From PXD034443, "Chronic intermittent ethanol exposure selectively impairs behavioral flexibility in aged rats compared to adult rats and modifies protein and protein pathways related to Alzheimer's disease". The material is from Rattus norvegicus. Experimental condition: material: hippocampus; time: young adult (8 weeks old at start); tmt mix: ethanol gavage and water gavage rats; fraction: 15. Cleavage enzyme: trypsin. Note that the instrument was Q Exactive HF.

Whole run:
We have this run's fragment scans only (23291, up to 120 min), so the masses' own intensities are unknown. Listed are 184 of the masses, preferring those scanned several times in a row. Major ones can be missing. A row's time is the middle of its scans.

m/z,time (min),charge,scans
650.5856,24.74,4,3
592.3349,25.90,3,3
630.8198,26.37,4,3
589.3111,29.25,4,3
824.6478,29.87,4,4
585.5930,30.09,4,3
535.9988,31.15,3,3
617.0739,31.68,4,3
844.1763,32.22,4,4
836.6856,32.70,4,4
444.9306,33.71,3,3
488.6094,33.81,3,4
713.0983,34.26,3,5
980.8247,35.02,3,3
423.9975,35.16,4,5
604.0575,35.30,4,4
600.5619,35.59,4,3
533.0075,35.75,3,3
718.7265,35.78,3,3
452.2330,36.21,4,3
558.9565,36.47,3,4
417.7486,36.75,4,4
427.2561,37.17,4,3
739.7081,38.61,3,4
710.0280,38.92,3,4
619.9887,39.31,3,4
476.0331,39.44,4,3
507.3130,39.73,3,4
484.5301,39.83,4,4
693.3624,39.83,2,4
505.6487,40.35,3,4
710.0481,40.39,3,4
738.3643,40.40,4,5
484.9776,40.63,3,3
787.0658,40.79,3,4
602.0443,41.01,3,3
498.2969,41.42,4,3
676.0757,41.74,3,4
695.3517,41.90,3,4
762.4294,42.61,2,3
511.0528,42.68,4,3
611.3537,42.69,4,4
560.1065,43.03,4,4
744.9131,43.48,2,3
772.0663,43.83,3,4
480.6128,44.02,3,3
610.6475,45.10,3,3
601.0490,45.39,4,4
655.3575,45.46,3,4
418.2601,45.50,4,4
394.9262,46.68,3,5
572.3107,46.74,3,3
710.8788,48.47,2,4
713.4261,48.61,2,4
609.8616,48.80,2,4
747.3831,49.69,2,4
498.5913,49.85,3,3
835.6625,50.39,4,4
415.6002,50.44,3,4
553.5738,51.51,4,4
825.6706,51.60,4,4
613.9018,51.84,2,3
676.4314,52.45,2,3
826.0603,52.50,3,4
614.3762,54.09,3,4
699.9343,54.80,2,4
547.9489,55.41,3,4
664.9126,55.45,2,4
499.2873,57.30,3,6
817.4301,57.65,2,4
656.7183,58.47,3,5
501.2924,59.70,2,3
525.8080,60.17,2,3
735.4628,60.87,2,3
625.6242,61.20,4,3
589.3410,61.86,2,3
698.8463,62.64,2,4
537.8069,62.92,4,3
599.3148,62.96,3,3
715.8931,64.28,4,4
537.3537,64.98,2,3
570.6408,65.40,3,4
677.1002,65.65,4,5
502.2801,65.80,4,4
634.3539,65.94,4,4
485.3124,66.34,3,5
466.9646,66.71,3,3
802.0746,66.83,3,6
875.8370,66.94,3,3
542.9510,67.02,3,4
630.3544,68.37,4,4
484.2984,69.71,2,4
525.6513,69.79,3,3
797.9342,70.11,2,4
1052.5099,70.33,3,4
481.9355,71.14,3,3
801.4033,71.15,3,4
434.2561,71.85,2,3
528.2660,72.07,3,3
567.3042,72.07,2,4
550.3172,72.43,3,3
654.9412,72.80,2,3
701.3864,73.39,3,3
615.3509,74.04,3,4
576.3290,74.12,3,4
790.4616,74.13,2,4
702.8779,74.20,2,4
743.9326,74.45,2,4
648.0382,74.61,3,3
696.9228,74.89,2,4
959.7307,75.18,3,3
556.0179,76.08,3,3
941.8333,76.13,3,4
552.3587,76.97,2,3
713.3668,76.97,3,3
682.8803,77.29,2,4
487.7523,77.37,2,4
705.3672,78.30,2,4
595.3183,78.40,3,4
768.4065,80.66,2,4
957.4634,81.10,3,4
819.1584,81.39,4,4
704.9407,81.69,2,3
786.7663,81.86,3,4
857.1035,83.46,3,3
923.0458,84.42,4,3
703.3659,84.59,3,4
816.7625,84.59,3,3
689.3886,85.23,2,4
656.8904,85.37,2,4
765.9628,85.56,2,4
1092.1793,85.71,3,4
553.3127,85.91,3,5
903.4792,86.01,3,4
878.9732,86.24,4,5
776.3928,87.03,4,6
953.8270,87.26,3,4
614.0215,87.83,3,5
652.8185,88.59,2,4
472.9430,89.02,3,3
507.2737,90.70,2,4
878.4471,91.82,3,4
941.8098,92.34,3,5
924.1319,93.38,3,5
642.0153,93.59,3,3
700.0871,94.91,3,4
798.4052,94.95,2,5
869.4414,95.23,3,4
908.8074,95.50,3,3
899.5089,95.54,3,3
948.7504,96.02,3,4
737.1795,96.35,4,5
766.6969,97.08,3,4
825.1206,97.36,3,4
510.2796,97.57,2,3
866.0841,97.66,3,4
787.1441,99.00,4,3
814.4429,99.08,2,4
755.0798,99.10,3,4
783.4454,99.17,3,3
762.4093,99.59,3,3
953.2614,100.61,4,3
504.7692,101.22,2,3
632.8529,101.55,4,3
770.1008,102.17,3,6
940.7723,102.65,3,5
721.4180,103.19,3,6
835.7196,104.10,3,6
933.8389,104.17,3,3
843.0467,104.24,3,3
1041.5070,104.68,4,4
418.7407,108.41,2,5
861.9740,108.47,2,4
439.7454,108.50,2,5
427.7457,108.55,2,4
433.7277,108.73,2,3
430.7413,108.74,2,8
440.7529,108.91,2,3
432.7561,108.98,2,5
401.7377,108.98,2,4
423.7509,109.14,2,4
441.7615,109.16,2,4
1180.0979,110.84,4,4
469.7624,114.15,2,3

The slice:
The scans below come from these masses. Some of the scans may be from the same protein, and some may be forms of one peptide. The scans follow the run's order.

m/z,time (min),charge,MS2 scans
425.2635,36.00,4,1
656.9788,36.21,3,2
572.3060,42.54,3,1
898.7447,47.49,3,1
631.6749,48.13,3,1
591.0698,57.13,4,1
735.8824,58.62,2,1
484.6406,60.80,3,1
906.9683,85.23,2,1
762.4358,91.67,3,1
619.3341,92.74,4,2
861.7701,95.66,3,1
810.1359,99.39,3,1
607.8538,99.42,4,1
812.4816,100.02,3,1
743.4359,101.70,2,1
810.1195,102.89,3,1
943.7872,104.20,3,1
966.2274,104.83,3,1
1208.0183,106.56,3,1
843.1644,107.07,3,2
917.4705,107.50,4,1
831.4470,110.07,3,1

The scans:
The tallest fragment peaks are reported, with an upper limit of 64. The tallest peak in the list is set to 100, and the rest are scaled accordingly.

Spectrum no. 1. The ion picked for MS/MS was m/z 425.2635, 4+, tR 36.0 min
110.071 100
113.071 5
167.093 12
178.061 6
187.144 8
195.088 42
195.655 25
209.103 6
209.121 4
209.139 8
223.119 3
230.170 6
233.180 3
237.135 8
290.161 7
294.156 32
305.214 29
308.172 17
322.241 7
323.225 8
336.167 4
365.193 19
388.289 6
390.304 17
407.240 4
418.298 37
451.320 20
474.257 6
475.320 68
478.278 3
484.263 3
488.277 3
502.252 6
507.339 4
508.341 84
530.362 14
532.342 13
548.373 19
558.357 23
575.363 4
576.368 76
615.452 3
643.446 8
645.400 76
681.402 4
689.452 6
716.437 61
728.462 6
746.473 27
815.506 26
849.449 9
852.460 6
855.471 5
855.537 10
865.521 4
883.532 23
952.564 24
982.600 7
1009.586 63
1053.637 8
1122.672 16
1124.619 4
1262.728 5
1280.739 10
Peptide call: (+304.21)-IGTIGHVAHGK(+304.21)
Confidence: very high
Peak assignments: 451.320: y1, 508.341: y2, 645.400: y3, 716.437: y4, 815.506: y5, 952.564: y6, 1009.586: y7, 1122.672: y8, 1280.739: y10, 418.298: b1, 475.320: b2, 576.368: b3, 689.452: b4, 746.473: b5, 883.532: b6, 982.600: b7, 1053.637: b8, 1262.728: y10-H2O, 558.357: b3-H2O, 728.462: b5-H2O, 865.521: b6-H2O, 390.304: a1, 548.373: a3, 855.537: a6, 167.093: internal GH-CO, 195.088: internal GH, 209.103: internal AH, 209.139: internal HV-CO, 237.135: internal HV, 294.156: internal GHV, 308.172: internal IGH, 365.193: internal GHVA, 407.240: internal IGHV, 110.071: immonium H, 305.214: whole tag

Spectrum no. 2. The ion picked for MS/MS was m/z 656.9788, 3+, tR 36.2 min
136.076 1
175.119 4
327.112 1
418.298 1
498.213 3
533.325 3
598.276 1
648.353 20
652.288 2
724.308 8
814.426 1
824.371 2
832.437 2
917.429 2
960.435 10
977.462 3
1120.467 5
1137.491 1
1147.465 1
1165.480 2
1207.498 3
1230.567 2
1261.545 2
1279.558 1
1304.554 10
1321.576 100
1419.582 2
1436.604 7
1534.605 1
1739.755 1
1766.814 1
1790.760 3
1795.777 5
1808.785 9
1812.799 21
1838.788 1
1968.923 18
Peptide call: (+304.21)-LDDPSC(+57.02)PRPEC(+57.02)YR
Confidence: very high
Peak assignments: 175.119: y1, 498.213: y3, 724.308: y5, 977.462: y7, 1137.491: y8, 1321.576: y10, 1436.604: y11, 418.298: b1, 533.325: b2, 648.353: b3, 832.437: b5, 960.435: y7-NH3, 1120.467: y8-NH3, 1207.498: y9-NH3, 1304.554: y10-NH3, 652.288: y10-H2O^2+, 1419.582: y11-NH3, 1534.605: y12-NH3, 814.426: b5-H2O, 1968.923: precursor, 598.276: internal PSC(+57.02)PR, 136.076: immonium Y

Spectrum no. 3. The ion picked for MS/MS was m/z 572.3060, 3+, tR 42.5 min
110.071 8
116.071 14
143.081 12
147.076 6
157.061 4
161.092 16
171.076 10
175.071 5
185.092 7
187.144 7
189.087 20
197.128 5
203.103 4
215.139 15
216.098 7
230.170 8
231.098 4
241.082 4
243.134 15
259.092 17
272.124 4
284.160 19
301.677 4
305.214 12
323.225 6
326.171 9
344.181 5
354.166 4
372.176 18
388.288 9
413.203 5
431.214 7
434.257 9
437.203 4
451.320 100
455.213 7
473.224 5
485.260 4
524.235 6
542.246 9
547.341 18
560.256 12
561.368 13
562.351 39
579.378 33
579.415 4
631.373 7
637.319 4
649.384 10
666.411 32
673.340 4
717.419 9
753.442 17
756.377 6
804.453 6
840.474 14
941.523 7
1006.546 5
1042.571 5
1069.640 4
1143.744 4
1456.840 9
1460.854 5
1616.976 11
Peptide call: STIEEITTSSSQK(+304.21)
Confidence: very high
Peak assignments: 451.320: y1, 579.378: y2, 666.411: y3, 753.442: y4, 840.474: y5, 941.523: y6, 1042.571: y7, 189.087: b2, 431.214: b4, 560.256: b5, 673.340: b6, 561.368: y2-H2O, 562.351: y2-NH3, 649.384: y3-NH3, 171.076: b2-H2O, 284.160: b3-H2O, 413.203: b4-H2O, 542.246: b5-H2O, 756.377: b7-H2O, 161.092: a2, 147.076: internal SS-CO, 157.061: internal SS-H2O, 175.071: internal SS, 185.092: internal TT-H2O, 187.144: internal TI-CO, 197.128: internal TI-H2O, 203.103: internal TT, 215.139: internal TI, 216.098: internal SQ, 231.098: internal EE-CO, 241.082: internal EE-H2O, 243.134: internal IE, 259.092: internal EE, 326.171: internal TIE-H2O, 344.181: internal TIE, 354.166: internal IEE-H2O, 372.176: internal IEE, 473.224: internal TIEE, 485.260: internal IEEI, 305.214: whole tag

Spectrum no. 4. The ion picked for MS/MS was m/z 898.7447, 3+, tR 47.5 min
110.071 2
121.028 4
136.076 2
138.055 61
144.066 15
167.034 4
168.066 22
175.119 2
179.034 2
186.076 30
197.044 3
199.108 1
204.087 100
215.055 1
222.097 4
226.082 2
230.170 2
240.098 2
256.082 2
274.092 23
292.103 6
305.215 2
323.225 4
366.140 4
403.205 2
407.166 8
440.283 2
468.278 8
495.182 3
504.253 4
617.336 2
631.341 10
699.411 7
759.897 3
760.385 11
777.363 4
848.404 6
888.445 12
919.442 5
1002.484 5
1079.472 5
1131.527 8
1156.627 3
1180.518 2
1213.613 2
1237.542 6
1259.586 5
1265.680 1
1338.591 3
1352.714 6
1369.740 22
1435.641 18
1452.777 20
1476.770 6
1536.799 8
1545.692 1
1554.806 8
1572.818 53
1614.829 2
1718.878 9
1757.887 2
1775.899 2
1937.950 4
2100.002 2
Peptide call: (+304.21)-YYEQNEQPTGTC(+57.02)AAC(+57.02)ITGGNR
Confidence: very high
Peak assignments: 175.119: y1, 403.205: y4, 504.253: y5, 617.336: y6, 777.363: y7, 848.404: y8, 919.442: y9, 1079.472: y10, 1180.518: y11, 1237.542: y12, 1338.591: y13, 1435.641: y14, 468.278: b1, 631.341: b2, 760.385: b3, 888.445: b4, 1002.484: b5, 1131.527: b6, 1259.586: b7, 1545.692: y15-H2O, 440.283: a1, 136.076: immonium Y, 305.215: whole tag

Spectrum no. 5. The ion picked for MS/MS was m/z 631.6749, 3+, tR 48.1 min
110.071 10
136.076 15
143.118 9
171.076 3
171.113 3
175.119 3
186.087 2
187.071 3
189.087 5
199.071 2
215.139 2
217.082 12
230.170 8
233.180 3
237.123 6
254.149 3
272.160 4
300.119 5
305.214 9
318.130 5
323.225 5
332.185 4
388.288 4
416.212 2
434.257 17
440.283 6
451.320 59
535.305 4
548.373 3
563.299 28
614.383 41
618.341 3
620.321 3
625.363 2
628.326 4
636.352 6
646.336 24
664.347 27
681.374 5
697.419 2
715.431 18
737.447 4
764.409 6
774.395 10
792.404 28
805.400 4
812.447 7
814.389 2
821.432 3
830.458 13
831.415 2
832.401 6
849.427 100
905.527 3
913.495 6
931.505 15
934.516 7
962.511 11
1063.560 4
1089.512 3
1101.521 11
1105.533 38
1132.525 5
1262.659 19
Peptide call: (+304.21)-EETQGITDTYK(+304.21)
Confidence: very high
Peak assignments: 451.320: y1, 614.383: y2, 715.431: y3, 830.458: y4, 931.505: y5, 434.257: b1, 563.299: b2, 664.347: b3, 792.404: b4, 849.427: b5, 962.511: b6, 1063.560: b7, 697.419: y3-H2O, 812.447: y4-H2O, 913.495: y5-H2O, 646.336: b3-H2O, 774.395: b4-H2O, 831.415: b5-H2O, 832.401: b5-NH3, 535.305: a2, 636.352: a3, 764.409: a4, 821.432: a5, 934.516: a6, 143.118: internal GI-CO, 171.113: internal GI, 186.087: internal QG, 189.087: internal TD-CO, 199.071: internal TD-H2O, 215.139: internal IT, 217.082: internal TD, 254.149: internal GIT-H2O, 272.160: internal GIT, 300.119: internal TDT-H2O, 318.130: internal TDT, 136.076: immonium Y, 305.214: whole tag

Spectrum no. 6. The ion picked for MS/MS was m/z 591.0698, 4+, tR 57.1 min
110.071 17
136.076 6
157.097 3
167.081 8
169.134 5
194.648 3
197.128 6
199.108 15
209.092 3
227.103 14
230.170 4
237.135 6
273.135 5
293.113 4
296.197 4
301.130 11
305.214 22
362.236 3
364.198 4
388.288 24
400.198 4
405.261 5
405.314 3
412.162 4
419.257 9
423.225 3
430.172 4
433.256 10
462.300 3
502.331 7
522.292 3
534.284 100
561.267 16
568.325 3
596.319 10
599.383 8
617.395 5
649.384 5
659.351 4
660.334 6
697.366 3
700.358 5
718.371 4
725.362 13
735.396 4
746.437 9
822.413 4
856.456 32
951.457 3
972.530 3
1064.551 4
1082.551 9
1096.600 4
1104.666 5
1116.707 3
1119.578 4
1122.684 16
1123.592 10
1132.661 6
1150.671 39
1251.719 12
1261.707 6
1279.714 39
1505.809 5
Peptide call: (+304.21)-GGDPSK(+304.21)EPEPVVHYEI
Confidence: very high
Peak assignments: 561.267: y4, 660.334: y5, 856.456: y7, 1082.551: y9, 362.236: b1, 419.257: b2, 534.284: b3, 718.371: b5, 1150.671: b6, 1279.714: b7, 1505.809: b9, 1064.551: y9-H2O, 700.358: b5-H2O, 1132.661: b6-H2O, 1261.707: b7-H2O, 1122.684: a6, 1251.719: a7, 169.134: internal PV-CO, 197.128: internal PV, 199.108: internal EP-CO, 209.092: internal EP-H2O, 227.103: internal EP, 237.135: internal VH, 273.135: internal HY-CO, 293.113: internal YE, 296.197: internal PVV, 301.130: internal HY, 400.198: internal VHY, 412.162: internal HYE-H2O, 423.225: internal PEPV, 430.172: internal HYE, 433.256: internal PVVH, 522.292: internal PEPVV, 596.319: internal PVVHY, 599.383: internal PSK(+304.21)-H2O, 617.395: internal PSK(+304.21), 649.384: internal SK(+304.21)E, 659.351: internal PEPVVH, 725.362: internal PVVHYE, 746.437: internal PSK(+304.21)E, 972.530: internal PSK(+304.21)EPE, 110.071: immonium H, 136.076: immonium Y, 305.214: whole tag

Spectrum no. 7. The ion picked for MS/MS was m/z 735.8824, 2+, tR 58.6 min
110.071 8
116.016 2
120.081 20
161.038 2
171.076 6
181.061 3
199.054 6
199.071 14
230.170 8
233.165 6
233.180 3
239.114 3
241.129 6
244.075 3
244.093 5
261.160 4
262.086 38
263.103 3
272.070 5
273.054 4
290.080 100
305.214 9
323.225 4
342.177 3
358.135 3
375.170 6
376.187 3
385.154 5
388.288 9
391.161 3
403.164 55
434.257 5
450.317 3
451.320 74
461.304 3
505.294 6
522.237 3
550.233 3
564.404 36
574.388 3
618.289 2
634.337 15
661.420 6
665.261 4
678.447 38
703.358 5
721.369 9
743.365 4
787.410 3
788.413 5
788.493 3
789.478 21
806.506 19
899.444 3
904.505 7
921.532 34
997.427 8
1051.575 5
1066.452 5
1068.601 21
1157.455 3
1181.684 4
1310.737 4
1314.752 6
Peptide call: C(+57.02)ELFDQNLK(+304.21)
Confidence: very high
Peak assignments: 451.320: y1, 564.404: y2, 678.447: y3, 806.506: y4, 921.532: y5, 1068.601: y6, 1181.684: y7, 1310.737: y8, 290.080: b2, 403.164: b3, 550.233: b4, 665.261: b5, 661.420: y3-NH3, 788.493: y4-H2O, 789.478: y4-NH3, 904.505: y5-NH3, 1051.575: y6-NH3, 272.070: b2-H2O, 385.154: b3-H2O, 262.086: a2, 375.170: a3, 522.237: a4, 233.165: internal LF-CO, 244.093: internal DQ, 261.160: internal LF, 263.103: internal FD, 358.135: internal DQN, 376.187: internal LFD, 391.161: internal FDQ, 120.081: immonium F, 305.214: whole tag

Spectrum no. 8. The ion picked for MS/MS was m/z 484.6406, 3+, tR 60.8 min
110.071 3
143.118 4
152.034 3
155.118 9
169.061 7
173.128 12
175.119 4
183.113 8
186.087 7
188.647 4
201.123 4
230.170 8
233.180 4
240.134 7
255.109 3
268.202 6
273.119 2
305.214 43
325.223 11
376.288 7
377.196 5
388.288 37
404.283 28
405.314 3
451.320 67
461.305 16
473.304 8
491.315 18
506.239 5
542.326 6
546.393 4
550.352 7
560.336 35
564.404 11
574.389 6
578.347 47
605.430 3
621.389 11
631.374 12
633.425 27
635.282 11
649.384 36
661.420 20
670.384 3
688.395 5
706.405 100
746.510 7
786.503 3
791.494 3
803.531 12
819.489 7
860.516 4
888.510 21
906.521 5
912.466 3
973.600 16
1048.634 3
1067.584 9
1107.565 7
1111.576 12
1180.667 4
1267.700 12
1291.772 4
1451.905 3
Peptide call: (+304.21)-VSSAGLS(-18.01)LK(+304.21)
Confidence: high
Peak assignments: 451.320: y1, 564.404: y2, 633.425: y3, 746.510: y4, 803.531: y5, 1048.634: y8, 404.283: b1, 491.315: b2, 578.347: b3, 649.384: b4, 706.405: b5, 819.489: b6, 888.510: b7, 546.393: y2-H2O, 786.503: y5-NH3, 473.304: b2-H2O, 560.336: b3-H2O, 631.374: b4-H2O, 688.395: b5-H2O, 376.288: a1, 550.352: a3, 621.389: a4, 791.494: a6, 860.516: a7, 1451.905: precursor, 155.118: internal LS(-18.01)-CO, 183.113: internal LS(-18.01), 240.134: internal GLS(-18.01), 305.214: whole tag

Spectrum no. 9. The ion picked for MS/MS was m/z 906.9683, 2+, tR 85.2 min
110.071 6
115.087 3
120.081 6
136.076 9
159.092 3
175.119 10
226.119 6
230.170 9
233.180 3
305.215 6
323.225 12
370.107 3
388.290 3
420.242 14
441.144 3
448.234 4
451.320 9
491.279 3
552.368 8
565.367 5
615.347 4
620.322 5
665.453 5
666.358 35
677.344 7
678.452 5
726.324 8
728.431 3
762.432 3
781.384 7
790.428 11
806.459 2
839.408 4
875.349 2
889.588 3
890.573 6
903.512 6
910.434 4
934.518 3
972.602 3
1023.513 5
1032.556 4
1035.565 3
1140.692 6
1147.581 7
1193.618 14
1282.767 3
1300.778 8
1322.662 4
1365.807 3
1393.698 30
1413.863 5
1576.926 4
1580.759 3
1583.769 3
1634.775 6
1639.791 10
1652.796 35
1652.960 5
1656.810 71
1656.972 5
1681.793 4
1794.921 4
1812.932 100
Peptide call: (+304.21)-DAEGILEDLQSYR
Confidence: very high
Peak assignments: 175.119: y1, 666.358: y5, 781.384: y6, 910.434: y7, 1023.513: y8, 1193.618: y10, 1322.662: y11, 1393.698: y12, 420.242: b1, 491.279: b2, 620.322: b3, 677.344: b4, 790.428: b5, 903.512: b6, 1032.556: b7, 1147.581: b8, 762.432: a5, 1812.932: precursor, 136.076: immonium Y, 305.215: whole tag

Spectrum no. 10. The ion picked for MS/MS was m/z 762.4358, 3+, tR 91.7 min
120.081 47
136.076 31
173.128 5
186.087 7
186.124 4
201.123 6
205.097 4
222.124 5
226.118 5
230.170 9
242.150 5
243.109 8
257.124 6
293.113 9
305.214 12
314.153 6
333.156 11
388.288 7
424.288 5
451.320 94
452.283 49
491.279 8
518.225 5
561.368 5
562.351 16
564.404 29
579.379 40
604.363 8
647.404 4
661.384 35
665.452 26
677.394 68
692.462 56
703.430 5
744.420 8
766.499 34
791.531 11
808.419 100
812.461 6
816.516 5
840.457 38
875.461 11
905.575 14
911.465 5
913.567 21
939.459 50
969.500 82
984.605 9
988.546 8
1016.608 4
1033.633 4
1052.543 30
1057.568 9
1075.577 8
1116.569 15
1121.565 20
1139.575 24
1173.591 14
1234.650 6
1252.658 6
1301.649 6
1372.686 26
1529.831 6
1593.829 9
Peptide call: (+304.21)-GELGM(+15.99)MLSLQNVIQK(+304.21)
Confidence: very high
Peak assignments: 451.320: y1, 579.379: y2, 692.462: y3, 791.531: y4, 905.575: y5, 1033.633: y6, 491.279: b2, 604.363: b3, 661.384: b4, 808.419: b5, 939.459: b6, 1052.543: b7, 1139.575: b8, 1252.658: b9, 1593.829: b12, 561.368: y2-H2O, 562.351: y2-NH3, 1016.608: y6-NH3, 744.420: b5-CH4SO, 875.461: b6-CH4SO, 988.546: b7-CH4SO, 1075.577: b8-CH4SO, 1121.565: b8-H2O, 1234.650: b9-H2O, 1529.831: b12-CH4SO, 911.465: a6, 173.128: internal LS-CO, 201.123: internal LS, 242.150: internal LQ, 243.109: internal QN, 305.214: whole tag

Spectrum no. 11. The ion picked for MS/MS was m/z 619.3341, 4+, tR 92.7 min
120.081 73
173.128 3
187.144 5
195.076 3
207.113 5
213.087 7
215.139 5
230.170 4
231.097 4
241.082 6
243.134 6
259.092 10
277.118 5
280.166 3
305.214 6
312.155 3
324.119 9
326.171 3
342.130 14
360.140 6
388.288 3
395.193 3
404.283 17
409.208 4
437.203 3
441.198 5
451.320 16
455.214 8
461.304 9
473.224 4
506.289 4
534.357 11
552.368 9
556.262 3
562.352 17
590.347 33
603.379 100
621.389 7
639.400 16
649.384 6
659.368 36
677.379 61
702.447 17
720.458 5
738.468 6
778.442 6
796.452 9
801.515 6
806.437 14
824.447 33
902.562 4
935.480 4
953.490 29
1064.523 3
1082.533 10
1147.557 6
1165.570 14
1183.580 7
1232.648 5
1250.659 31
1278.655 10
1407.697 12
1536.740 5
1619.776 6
Peptide call: (+304.21)-VGESFEET(-18.01)LEETVVSTK(+304.21)
Confidence: low
Alternative assignments: (+304.21)-VGESFEETLE(-18.01)ETVVSTK(+304.21) [very low]; (+304.21)-VGESFEETLEET(-18.01)VVSTK(+304.21) [very low]
Peak assignments (first sequence): 451.320: y1, 552.368: y2, 639.400: y3, 738.468: y4, 404.283: b1, 461.304: b2, 590.347: b3, 677.379: b4, 824.447: b5, 953.490: b6, 1082.533: b7, 1165.570: b8, 1278.655: b9, 1407.697: b10, 1536.740: b11, 534.357: y2-H2O, 621.389: y3-H2O, 720.458: y4-H2O, 659.368: b4-H2O, 806.437: b5-H2O, 935.480: b6-H2O, 1064.523: b7-H2O, 1147.557: b8-H2O, 1619.776: b12-H2O, 562.352: a3, 649.384: a4, 796.452: a5, 1250.659: a9, 195.076: internal ET(-18.01)-H2O, 213.087: internal ET(-18.01), 215.139: internal LE-CO, 231.097: internal ET, 241.082: internal EE-H2O, 243.134: internal LE, 259.092: internal EE, 277.118: internal FE, 324.119: internal EET(-18.01)-H2O, 326.171: internal ET(-18.01)L, 342.130: internal EET(-18.01), 360.140: internal EET, 455.214: internal EET(-18.01)L, 473.224: internal LEET, 120.081: immonium F, 305.214: whole tag

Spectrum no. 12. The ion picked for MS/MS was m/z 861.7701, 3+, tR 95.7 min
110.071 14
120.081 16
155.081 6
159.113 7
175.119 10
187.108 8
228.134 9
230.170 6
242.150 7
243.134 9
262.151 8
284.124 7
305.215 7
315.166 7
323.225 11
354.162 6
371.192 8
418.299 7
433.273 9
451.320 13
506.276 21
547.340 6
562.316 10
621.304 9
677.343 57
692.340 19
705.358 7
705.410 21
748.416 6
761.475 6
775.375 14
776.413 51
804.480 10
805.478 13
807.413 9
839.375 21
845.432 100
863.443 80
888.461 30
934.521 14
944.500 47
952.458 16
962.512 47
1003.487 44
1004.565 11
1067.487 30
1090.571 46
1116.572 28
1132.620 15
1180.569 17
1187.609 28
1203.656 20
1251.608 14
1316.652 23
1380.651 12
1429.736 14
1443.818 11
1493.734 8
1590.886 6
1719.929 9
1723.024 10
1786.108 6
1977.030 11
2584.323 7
Peptide call: (+304.21)-QEDVSVQLEALDIM(+15.99)ADMLSR
Confidence: very high
Peak assignments: 175.119: y1, 262.151: y2, 506.276: y4, 621.304: y5, 692.340: y6, 839.375: y7, 952.458: y8, 1067.487: y9, 1180.569: y10, 1251.608: y11, 1380.651: y12, 1493.734: y13, 433.273: b1, 562.316: b2, 677.343: b3, 776.413: b4, 863.443: b5, 962.512: b6, 1090.571: b7, 1203.656: b8, 775.375: y7-CH4SO, 888.461: y8-CH4SO, 1003.487: y9-CH4SO, 1116.572: y10-CH4SO, 1187.609: y11-CH4SO, 1316.652: y12-CH4SO, 1429.736: y13-CH4SO, 845.432: b5-H2O, 944.500: b6-H2O, 748.416: a4, 934.521: a6, 159.113: internal VS-CO, 187.108: internal VS, 228.134: internal VQ, 242.150: internal QL, 243.134: internal LE, 315.166: internal SVQ, 371.192: internal QLE, 305.215: whole tag

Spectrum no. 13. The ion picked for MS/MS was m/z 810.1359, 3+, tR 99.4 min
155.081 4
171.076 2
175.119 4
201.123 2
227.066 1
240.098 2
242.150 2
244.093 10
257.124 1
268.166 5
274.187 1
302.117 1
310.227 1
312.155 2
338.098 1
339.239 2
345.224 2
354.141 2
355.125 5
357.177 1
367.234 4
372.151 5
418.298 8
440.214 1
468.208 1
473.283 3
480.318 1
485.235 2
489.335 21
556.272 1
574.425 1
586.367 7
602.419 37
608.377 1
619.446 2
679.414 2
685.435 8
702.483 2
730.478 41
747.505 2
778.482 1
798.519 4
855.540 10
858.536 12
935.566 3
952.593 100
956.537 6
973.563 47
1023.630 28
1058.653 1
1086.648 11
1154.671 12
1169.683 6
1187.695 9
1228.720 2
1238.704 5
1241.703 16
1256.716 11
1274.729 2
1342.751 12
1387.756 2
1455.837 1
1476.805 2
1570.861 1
Peptide call: (+304.21)-LALQQDLTSMAPGLVIQAVR
Confidence: very high
Peak assignments: 175.119: y1, 274.187: y2, 345.224: y3, 473.283: y4, 586.367: y5, 685.435: y6, 798.519: y7, 855.540: y8, 952.593: y9, 1023.630: y10, 1154.671: y11, 1241.703: y12, 1342.751: y13, 1455.837: y14, 1570.861: y15, 418.298: b1, 489.335: b2, 602.419: b3, 730.478: b4, 858.536: b5, 973.563: b6, 1086.648: b7, 1187.695: b8, 1274.729: b9, 1476.805: b11, 935.566: y9-NH3, 956.537: b6-NH3, 1169.683: b8-H2O, 1256.716: b9-H2O, 1387.756: b10-H2O, 574.425: a3, 702.483: a4, 1058.653: a7, 155.081: internal PG, 242.150: internal LQ, 244.093: internal QD, 257.124: internal QQ, 268.166: internal PGL, 357.177: internal QDL, 367.234: internal PGLV, 372.151: internal QQD, 480.318: internal PGLVI, 485.235: internal LQQD, 608.377: internal PGLVIQ

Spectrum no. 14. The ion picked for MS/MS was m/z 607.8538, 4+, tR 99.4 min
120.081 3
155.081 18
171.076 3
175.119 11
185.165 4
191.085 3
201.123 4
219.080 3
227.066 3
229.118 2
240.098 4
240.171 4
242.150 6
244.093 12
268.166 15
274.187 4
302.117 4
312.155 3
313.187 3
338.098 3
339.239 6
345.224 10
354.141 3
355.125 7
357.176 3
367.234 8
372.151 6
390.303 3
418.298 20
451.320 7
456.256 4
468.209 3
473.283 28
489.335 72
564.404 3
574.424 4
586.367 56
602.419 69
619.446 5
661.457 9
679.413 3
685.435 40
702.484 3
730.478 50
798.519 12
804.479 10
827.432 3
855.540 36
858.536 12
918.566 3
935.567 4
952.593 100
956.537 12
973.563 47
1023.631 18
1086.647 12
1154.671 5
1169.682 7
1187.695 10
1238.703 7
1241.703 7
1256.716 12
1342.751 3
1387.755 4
Same neutral mass as scan 13, in a different charge state and at about the same time. Shared peaks include scan 13's y6, y7, y8, y9, y10, y11, y12 and y13.
Peptide call: (+304.21)-LALQQDLTSMAPGLVIQAVR
Confidence: very high
Peak assignments: 175.119: y1, 274.187: y2, 345.224: y3, 473.283: y4, 586.367: y5, 685.435: y6, 798.519: y7, 855.540: y8, 952.593: y9, 1023.631: y10, 1154.671: y11, 1241.703: y12, 1342.751: y13, 418.298: b1, 489.335: b2, 602.419: b3, 730.478: b4, 858.536: b5, 973.563: b6, 1086.647: b7, 1187.695: b8, 456.256: y4-NH3, 935.567: y9-NH3, 956.537: b6-NH3, 1169.682: b8-H2O, 1256.716: b9-H2O, 1387.755: b10-H2O, 390.303: a1, 574.424: a3, 702.484: a4, 155.081: internal PG, 191.085: internal SM-CO, 201.123: internal DL-CO, 219.080: internal SM, 229.118: internal DL, 242.150: internal LQ, 244.093: internal QD, 268.166: internal PGL, 313.187: internal ALQ, 357.176: internal QDL, 367.234: internal PGLV, 372.151: internal QQD

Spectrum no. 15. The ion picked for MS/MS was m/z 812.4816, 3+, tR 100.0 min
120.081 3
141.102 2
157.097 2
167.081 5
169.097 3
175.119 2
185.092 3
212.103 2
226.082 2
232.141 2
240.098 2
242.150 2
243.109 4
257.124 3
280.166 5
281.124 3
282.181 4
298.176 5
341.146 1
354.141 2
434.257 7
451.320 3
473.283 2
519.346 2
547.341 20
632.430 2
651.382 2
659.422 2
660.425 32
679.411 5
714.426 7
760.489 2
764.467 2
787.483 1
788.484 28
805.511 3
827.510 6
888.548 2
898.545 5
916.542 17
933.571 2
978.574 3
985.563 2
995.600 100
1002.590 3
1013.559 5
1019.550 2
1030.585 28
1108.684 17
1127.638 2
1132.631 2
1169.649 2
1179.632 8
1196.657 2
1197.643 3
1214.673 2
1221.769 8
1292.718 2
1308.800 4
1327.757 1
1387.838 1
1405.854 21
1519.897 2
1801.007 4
Peptide call: (+304.21)-Q(+0.98)IIQQNPSLLPALLQQIGR
Confidence: very high
Peak assignments: 175.119: y1, 232.141: y2, 473.283: y4, 714.426: y6, 827.510: y7, 898.545: y8, 995.600: y9, 1108.684: y10, 1221.769: y11, 1308.800: y12, 1405.854: y13, 1519.897: y14, 434.257: b1, 547.341: b2, 660.425: b3, 788.484: b4, 916.542: b5, 1030.585: b6, 1127.638: b7, 1214.673: b8, 1327.757: b9, 978.574: y9-NH3, 1387.838: y13-H2O, 1013.559: b6-NH3, 1196.657: b8-H2O, 1197.643: b8-NH3, 519.346: a2, 632.430: a3, 760.489: a4, 888.548: a5, 1002.590: a6, 141.102: internal PA-CO, 157.097: internal PS-CO, 167.081: internal PS-H2O, 169.097: internal PA, 185.092: internal PS, 212.103: internal NP, 242.150: internal IQ, 243.109: internal QN, 257.124: internal QQ, 280.166: internal PSL-H2O, 282.181: internal LPA, 298.176: internal PSL, 651.382: internal PALLQQ

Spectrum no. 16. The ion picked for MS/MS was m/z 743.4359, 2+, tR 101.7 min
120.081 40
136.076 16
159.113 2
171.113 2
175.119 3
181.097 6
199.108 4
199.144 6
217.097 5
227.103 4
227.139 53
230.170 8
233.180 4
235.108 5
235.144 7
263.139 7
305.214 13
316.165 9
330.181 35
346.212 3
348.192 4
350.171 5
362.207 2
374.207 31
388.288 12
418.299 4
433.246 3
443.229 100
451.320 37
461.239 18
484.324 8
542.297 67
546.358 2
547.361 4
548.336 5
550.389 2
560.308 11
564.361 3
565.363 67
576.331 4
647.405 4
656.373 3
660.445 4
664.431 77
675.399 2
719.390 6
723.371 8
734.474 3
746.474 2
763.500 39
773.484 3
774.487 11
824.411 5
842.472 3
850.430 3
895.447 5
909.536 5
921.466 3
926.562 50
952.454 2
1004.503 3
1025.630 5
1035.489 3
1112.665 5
Peptide call: (+42.01)-AIFSVYVVNK(+304.21)
Confidence: very high
Peak assignments: 451.320: y1, 565.363: y2, 664.431: y3, 763.500: y4, 926.562: y5, 1025.630: y6, 1112.665: y7, 227.139: b2, 374.207: b3, 461.239: b4, 560.308: b5, 723.371: b6, 548.336: y2-NH3, 647.405: y3-NH3, 746.474: y4-NH3, 909.536: y5-NH3, 443.229: b4-H2O, 542.297: b5-H2O, 199.144: a2, 346.212: a3, 433.246: a4, 217.097: internal FS-H2O, 235.108: internal FS, 235.144: internal VY-CO, 263.139: internal VY, 330.181: internal IFS-H2O, 348.192: internal IFS, 350.171: internal SVY, 362.207: internal VYV, 120.081: immonium F, 136.076: immonium Y, 305.214: whole tag

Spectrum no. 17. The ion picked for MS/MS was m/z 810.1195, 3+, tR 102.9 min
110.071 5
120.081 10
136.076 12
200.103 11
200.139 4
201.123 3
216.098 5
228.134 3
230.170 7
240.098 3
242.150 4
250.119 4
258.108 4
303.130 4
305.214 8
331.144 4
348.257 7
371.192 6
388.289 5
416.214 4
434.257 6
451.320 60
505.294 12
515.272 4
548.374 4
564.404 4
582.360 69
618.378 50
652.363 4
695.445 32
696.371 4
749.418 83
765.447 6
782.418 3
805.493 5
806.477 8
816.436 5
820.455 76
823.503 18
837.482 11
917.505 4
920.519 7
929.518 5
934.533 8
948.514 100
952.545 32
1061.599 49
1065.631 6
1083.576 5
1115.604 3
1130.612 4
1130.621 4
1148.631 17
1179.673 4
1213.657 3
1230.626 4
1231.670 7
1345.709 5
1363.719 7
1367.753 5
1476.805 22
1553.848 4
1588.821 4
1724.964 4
Peptide call: (+304.21)-EALMAQISTNIEQLMK(+304.21)
Confidence: very high
Peak assignments: 451.320: y1, 582.360: y2, 695.445: y3, 823.503: y4, 952.545: y5, 1065.631: y6, 1179.673: y7, 1367.753: y9, 434.257: b1, 505.294: b2, 618.378: b3, 749.418: b4, 820.455: b5, 948.514: b6, 1061.599: b7, 1148.631: b8, 1363.719: b10, 1476.805: b11, 805.493: y4-H2O, 806.477: y4-NH3, 934.533: y5-H2O, 1130.621: b8-H2O, 1231.670: b9-H2O, 1345.709: b10-H2O, 1588.821: b12-NH3, 920.519: a6, 200.103: internal AQ, 200.139: internal NI-CO, 201.123: internal IS, 216.098: internal TN, 228.134: internal NI, 240.098: internal EQ-H2O, 242.150: internal QI, 258.108: internal EQ, 303.130: internal STN, 331.144: internal MAQ, 371.192: internal IEQ, 416.214: internal ISTN, 305.214: whole tag

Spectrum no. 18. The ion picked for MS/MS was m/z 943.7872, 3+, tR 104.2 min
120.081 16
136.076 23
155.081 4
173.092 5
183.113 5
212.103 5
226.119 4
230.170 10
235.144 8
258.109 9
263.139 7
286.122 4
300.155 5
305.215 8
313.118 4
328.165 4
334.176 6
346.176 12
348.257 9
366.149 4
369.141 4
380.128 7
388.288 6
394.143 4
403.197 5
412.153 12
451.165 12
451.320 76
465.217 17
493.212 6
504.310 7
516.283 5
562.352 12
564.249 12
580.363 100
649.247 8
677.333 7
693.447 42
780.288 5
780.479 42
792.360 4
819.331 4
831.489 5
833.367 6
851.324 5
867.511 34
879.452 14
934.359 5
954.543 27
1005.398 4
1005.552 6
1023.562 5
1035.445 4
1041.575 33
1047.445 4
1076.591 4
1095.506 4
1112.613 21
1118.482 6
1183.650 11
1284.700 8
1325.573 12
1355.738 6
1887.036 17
Peptide call: none found

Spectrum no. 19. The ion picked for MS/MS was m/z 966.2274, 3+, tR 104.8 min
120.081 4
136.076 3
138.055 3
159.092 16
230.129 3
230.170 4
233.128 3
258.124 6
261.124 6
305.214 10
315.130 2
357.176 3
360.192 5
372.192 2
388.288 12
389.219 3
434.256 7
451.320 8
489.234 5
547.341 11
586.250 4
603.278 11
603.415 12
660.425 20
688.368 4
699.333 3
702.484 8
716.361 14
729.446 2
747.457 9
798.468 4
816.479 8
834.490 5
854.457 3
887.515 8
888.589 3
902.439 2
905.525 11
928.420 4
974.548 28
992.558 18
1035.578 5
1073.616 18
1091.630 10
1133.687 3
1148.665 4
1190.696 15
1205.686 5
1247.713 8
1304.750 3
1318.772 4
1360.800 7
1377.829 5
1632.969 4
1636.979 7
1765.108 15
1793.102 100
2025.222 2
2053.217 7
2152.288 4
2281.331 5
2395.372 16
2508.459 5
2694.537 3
Peptide call: (+304.21)-EIISSASVVGLK(+304.21)PYVENIWAL
Confidence: very high
Peak assignments: 389.219: y3, 434.256: b1, 547.341: b2, 660.425: b3, 747.457: b4, 834.490: b5, 905.525: b6, 992.558: b7, 1091.630: b8, 1190.696: b9, 1247.713: b10, 1360.800: b11, 1793.102: b12, 2053.217: b14, 2152.288: b15, 2281.331: b16, 2395.372: b17, 2508.459: b18, 2694.537: b19, 729.446: b4-H2O, 816.479: b5-H2O, 887.515: b6-H2O, 974.548: b7-H2O, 1073.616: b8-H2O, 1765.108: a12, 2025.222: a14, 230.129: internal WA-CO, 233.128: internal PY-CO, 258.124: internal WA, 261.124: internal PY, 357.176: internal ENI, 360.192: internal PYV, 489.234: internal PYVE, 603.278: internal PYVEN, 603.415: internal GLK(+304.21), 702.484: internal VGLK(+304.21), 716.361: internal PYVENI, 136.076: immonium Y, 159.092: immonium W, 305.214: whole tag

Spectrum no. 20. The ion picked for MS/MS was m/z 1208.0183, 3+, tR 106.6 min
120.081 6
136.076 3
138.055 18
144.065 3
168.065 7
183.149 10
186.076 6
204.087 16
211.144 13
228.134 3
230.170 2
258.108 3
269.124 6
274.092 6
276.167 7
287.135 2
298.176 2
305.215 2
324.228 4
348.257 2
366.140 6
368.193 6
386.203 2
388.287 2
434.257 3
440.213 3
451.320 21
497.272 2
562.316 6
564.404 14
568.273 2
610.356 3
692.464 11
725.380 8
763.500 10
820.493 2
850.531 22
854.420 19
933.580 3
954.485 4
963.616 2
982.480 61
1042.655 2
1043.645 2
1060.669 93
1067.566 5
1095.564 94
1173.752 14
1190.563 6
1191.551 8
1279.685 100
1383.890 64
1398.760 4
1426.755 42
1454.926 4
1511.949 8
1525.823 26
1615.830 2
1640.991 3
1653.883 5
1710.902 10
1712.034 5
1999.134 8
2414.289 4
Peptide call: (+304.21)-EQYEQILAFVQGTVAEGAPIIPISAQLK(+304.21)
Confidence: very high
Peak assignments: 451.320: y1, 564.404: y2, 692.464: y3, 763.500: y4, 850.531: y5, 963.616: y6, 1060.669: y7, 1173.752: y8, 1383.890: y10, 1454.926: y11, 1511.949: y12, 1640.991: y13, 1712.034: y14, 434.257: b1, 562.316: b2, 725.380: b3, 854.420: b4, 982.480: b5, 1095.564: b6, 1279.685: b8, 1426.755: b9, 1525.823: b10, 1653.883: b11, 1710.902: b12, 1042.655: y7-H2O, 1043.645: y7-NH3, 954.485: a5, 1067.566: a6, 1398.760: a9, 183.149: internal PI-CO, 211.144: internal PI, 228.134: internal VQ, 258.108: internal EQ, 269.124: internal QGT-H2O, 287.135: internal QGT, 298.176: internal PIS, 324.228: internal PII, 386.203: internal VQGT, 497.272: internal PISAQ, 610.356: internal PISAQL, 120.081: immonium F, 136.076: immonium Y, 305.215: whole tag

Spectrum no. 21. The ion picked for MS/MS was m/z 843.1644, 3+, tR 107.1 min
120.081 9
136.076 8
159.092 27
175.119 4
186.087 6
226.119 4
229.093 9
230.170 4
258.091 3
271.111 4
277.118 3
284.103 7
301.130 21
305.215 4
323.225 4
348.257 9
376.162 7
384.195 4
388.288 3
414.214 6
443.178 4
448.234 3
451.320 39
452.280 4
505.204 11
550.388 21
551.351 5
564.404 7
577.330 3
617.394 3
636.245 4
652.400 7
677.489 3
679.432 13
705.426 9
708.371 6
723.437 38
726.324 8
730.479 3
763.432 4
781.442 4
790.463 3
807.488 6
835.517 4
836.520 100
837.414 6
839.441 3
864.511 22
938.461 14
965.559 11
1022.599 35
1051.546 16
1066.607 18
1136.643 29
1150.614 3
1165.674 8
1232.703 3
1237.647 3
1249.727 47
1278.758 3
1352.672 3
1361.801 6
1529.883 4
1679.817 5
Peptide call: (+304.21)-FVTAIWNLLVTTGQEVK(+304.21)
Confidence: very high
Peak assignments: 451.320: y1, 550.388: y2, 679.432: y3, 807.488: y4, 864.511: y5, 965.559: y6, 1066.607: y7, 1165.674: y8, 1278.758: y9, 452.280: b1, 551.351: b2, 652.400: b3, 723.437: b4, 836.520: b5, 1022.599: b6, 1136.643: b7, 1249.727: b8, 790.463: y4-NH3, 705.426: b4-H2O, 1232.703: b8-NH3, 186.087: internal GQ, 301.130: internal WN, 414.214: internal IWN, 120.081: immonium F, 159.092: immonium W, 305.215: whole tag

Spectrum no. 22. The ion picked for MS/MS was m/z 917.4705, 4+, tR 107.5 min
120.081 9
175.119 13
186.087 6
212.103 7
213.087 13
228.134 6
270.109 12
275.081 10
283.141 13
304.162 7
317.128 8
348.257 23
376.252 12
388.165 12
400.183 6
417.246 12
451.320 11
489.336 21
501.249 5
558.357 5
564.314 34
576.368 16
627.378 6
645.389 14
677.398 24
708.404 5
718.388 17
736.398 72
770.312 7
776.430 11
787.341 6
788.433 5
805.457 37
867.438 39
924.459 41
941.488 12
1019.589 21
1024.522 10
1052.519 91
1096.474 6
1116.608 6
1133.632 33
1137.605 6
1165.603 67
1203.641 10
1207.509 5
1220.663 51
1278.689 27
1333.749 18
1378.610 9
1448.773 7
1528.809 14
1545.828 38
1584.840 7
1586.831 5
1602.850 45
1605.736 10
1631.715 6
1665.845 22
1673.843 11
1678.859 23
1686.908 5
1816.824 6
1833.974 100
Peptide call: (+304.21)-AISC(+57.02)MGQIIC(+57.02)NLGDNLGPDLSNTLQIFLER
Confidence: very high
Peak assignments: 175.119: y1, 304.162: y2, 417.246: y3, 564.314: y4, 677.398: y5, 805.457: y6, 1019.589: y8, 1133.632: y9, 1220.663: y10, 1333.749: y11, 1448.773: y12, 1545.828: y13, 1602.850: y14, 376.252: b1, 489.336: b2, 576.368: b3, 736.398: b4, 867.438: b5, 924.459: b6, 1052.519: b7, 1165.603: b8, 1278.689: b9, 1665.845: b12, 788.433: y6-NH3, 1116.608: y9-NH3, 1203.641: y10-NH3, 1528.809: y13-NH3, 1584.840: y14-H2O, 558.357: b3-H2O, 718.388: b4-H2O, 348.257: a1, 708.404: a4, 1024.522: a7, 1137.605: a8, 186.087: internal GQ, 213.087: internal PD, 228.134: internal NL, 270.109: internal GPD, 275.081: internal C(+57.02)N, 317.128: internal MGQ, 388.165: internal IC(+57.02)N, 400.183: internal NLGD, 501.249: internal IIC(+57.02)N, 120.081: immonium F

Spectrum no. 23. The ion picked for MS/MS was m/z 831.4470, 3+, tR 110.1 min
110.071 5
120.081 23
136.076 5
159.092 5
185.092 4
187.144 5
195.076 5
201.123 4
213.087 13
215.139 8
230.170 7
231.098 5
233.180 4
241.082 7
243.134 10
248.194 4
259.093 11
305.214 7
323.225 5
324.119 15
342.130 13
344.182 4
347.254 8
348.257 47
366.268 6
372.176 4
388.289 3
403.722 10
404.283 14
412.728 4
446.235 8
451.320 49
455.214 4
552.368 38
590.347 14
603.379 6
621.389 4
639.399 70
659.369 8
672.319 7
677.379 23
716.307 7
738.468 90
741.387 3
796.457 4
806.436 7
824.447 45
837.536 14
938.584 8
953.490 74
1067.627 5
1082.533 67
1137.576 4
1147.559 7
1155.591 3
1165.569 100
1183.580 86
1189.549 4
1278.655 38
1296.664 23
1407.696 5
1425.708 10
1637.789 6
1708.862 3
Peptide call: (+304.21)-VGESFEETLEETVVSTK(+304.21)
Confidence: very high
Peak assignments: 451.320: y1, 552.368: y2, 639.399: y3, 738.468: y4, 837.536: y5, 938.584: y6, 1067.627: y7, 404.283: b1, 590.347: b3, 677.379: b4, 824.447: b5, 953.490: b6, 1082.533: b7, 1183.580: b8, 1296.664: b9, 1425.708: b10, 621.389: y3-H2O, 659.369: b4-H2O, 806.436: b5-H2O, 1165.569: b8-H2O, 1278.655: b9-H2O, 1407.696: b10-H2O, 1637.789: b12-H2O, 796.457: a5, 1155.591: a8, 187.144: internal TL-CO, 201.123: internal TV, 213.087: internal ET-H2O, 215.139: internal TL, 231.098: internal ET, 241.082: internal EE-H2O, 243.134: internal LE, 259.093: internal EE, 344.182: internal ETL, 372.176: internal LEE, 120.081: immonium F, 305.214: whole tag

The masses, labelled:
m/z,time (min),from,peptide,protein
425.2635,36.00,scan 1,(+304.21)-IGTIGHVAHGK(+304.21),Eif2s3 (or a close relative)
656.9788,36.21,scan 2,(+304.21)-LDDPSC(+57.02)PRPEC(+57.02)YR,Eif2s3
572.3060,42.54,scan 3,STIEEITTSSSQK(+304.21),Ina
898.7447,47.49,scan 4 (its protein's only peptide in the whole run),(+304.21)-YYEQNEQPTGTC(+57.02)AAC(+57.02)ITGGNR,Adk (rests on one peptide)
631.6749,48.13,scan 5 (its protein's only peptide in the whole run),(+304.21)-EETQGITDTYK(+304.21),Slc33a1 (rests on one peptide)
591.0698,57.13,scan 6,(+304.21)-GGDPSK(+304.21)EPEPVVHYEI,Ndufb8
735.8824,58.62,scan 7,C(+57.02)ELFDQNLK(+304.21),Trappc4
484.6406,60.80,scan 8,(+304.21)-VSSAGLS(-18.01)LK(+304.21),Ina
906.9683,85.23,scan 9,(+304.21)-DAEGILEDLQSYR,Cyrib
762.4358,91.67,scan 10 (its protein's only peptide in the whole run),(+304.21)-GELGM(+15.99)MLSLQNVIQK(+304.21),Armc1 (rests on one peptide)
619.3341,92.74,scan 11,(+304.21)-VGESFEET(-18.01)LEETVVSTK(+304.21) (uncertain),"Ina, if the peptide is right"
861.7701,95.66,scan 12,(+304.21)-QEDVSVQLEALDIM(+15.99)ADMLSR,Cand1
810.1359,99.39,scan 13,(+304.21)-LALQQDLTSMAPGLVIQAVR,Erlin2
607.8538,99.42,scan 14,(+304.21)-LALQQDLTSMAPGLVIQAVR,Erlin2
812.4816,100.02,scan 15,(+304.21)-Q(+0.98)IIQQNPSLLPALLQQIGR,Rad23b
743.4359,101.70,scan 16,(+42.01)-AIFSVYVVNK(+304.21),Trappc4
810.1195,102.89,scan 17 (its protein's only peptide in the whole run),(+304.21)-EALMAQISTNIEQLMK(+304.21),Iqcb1 (rests on one peptide)
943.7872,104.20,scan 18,no label,-
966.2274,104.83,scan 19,(+304.21)-EIISSASVVGLK(+304.21)PYVENIWAL,Cand1
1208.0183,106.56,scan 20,(+304.21)-EQYEQILAFVQGTVAEGAPIIPISAQLK(+304.21),Eif2s3 (or a close relative)
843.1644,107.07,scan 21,(+304.21)-FVTAIWNLLVTTGQEVK(+304.21),Cse1l
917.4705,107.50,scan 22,(+304.21)-AISC(+57.02)MGQIIC(+57.02)NLGDNLGPDLSNTLQIFLER,Cand1
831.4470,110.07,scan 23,(+304.21)-VGESFEETLEETVVSTK(+304.21),Ina

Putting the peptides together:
- Scans 1, 2 and 20: 3 peptides of Eukaryotic translation initiation factor 2 subunit 3, X-linked (Eif2s3, P81795). These scans cover residues 44-54, 91-103 and 202-229 of its 472 residues. 2 of the peptides could also come from a close relative.
- Scans 3, 8 and 23: 3 peptides of Alpha-internexin (Ina, P23565). These scans cover residues 439-447, 471-487 and 492-504 of its 505 residues. Scan 11 may belong here too.
- Scans 7 and 16: 2 peptides of Trafficking protein particle complex subunit 4 (Trappc4, Q69BT7). These scans cover residues 2-11 and 195-203 of its 219 residues.
- Scans 12, 19 and 22: 3 peptides of Cullin-associated NEDD8-dissociated protein 1 (Cand1, P97536). These scans cover residues 145-164, 589-618 and 915-935 of its 1230 residues.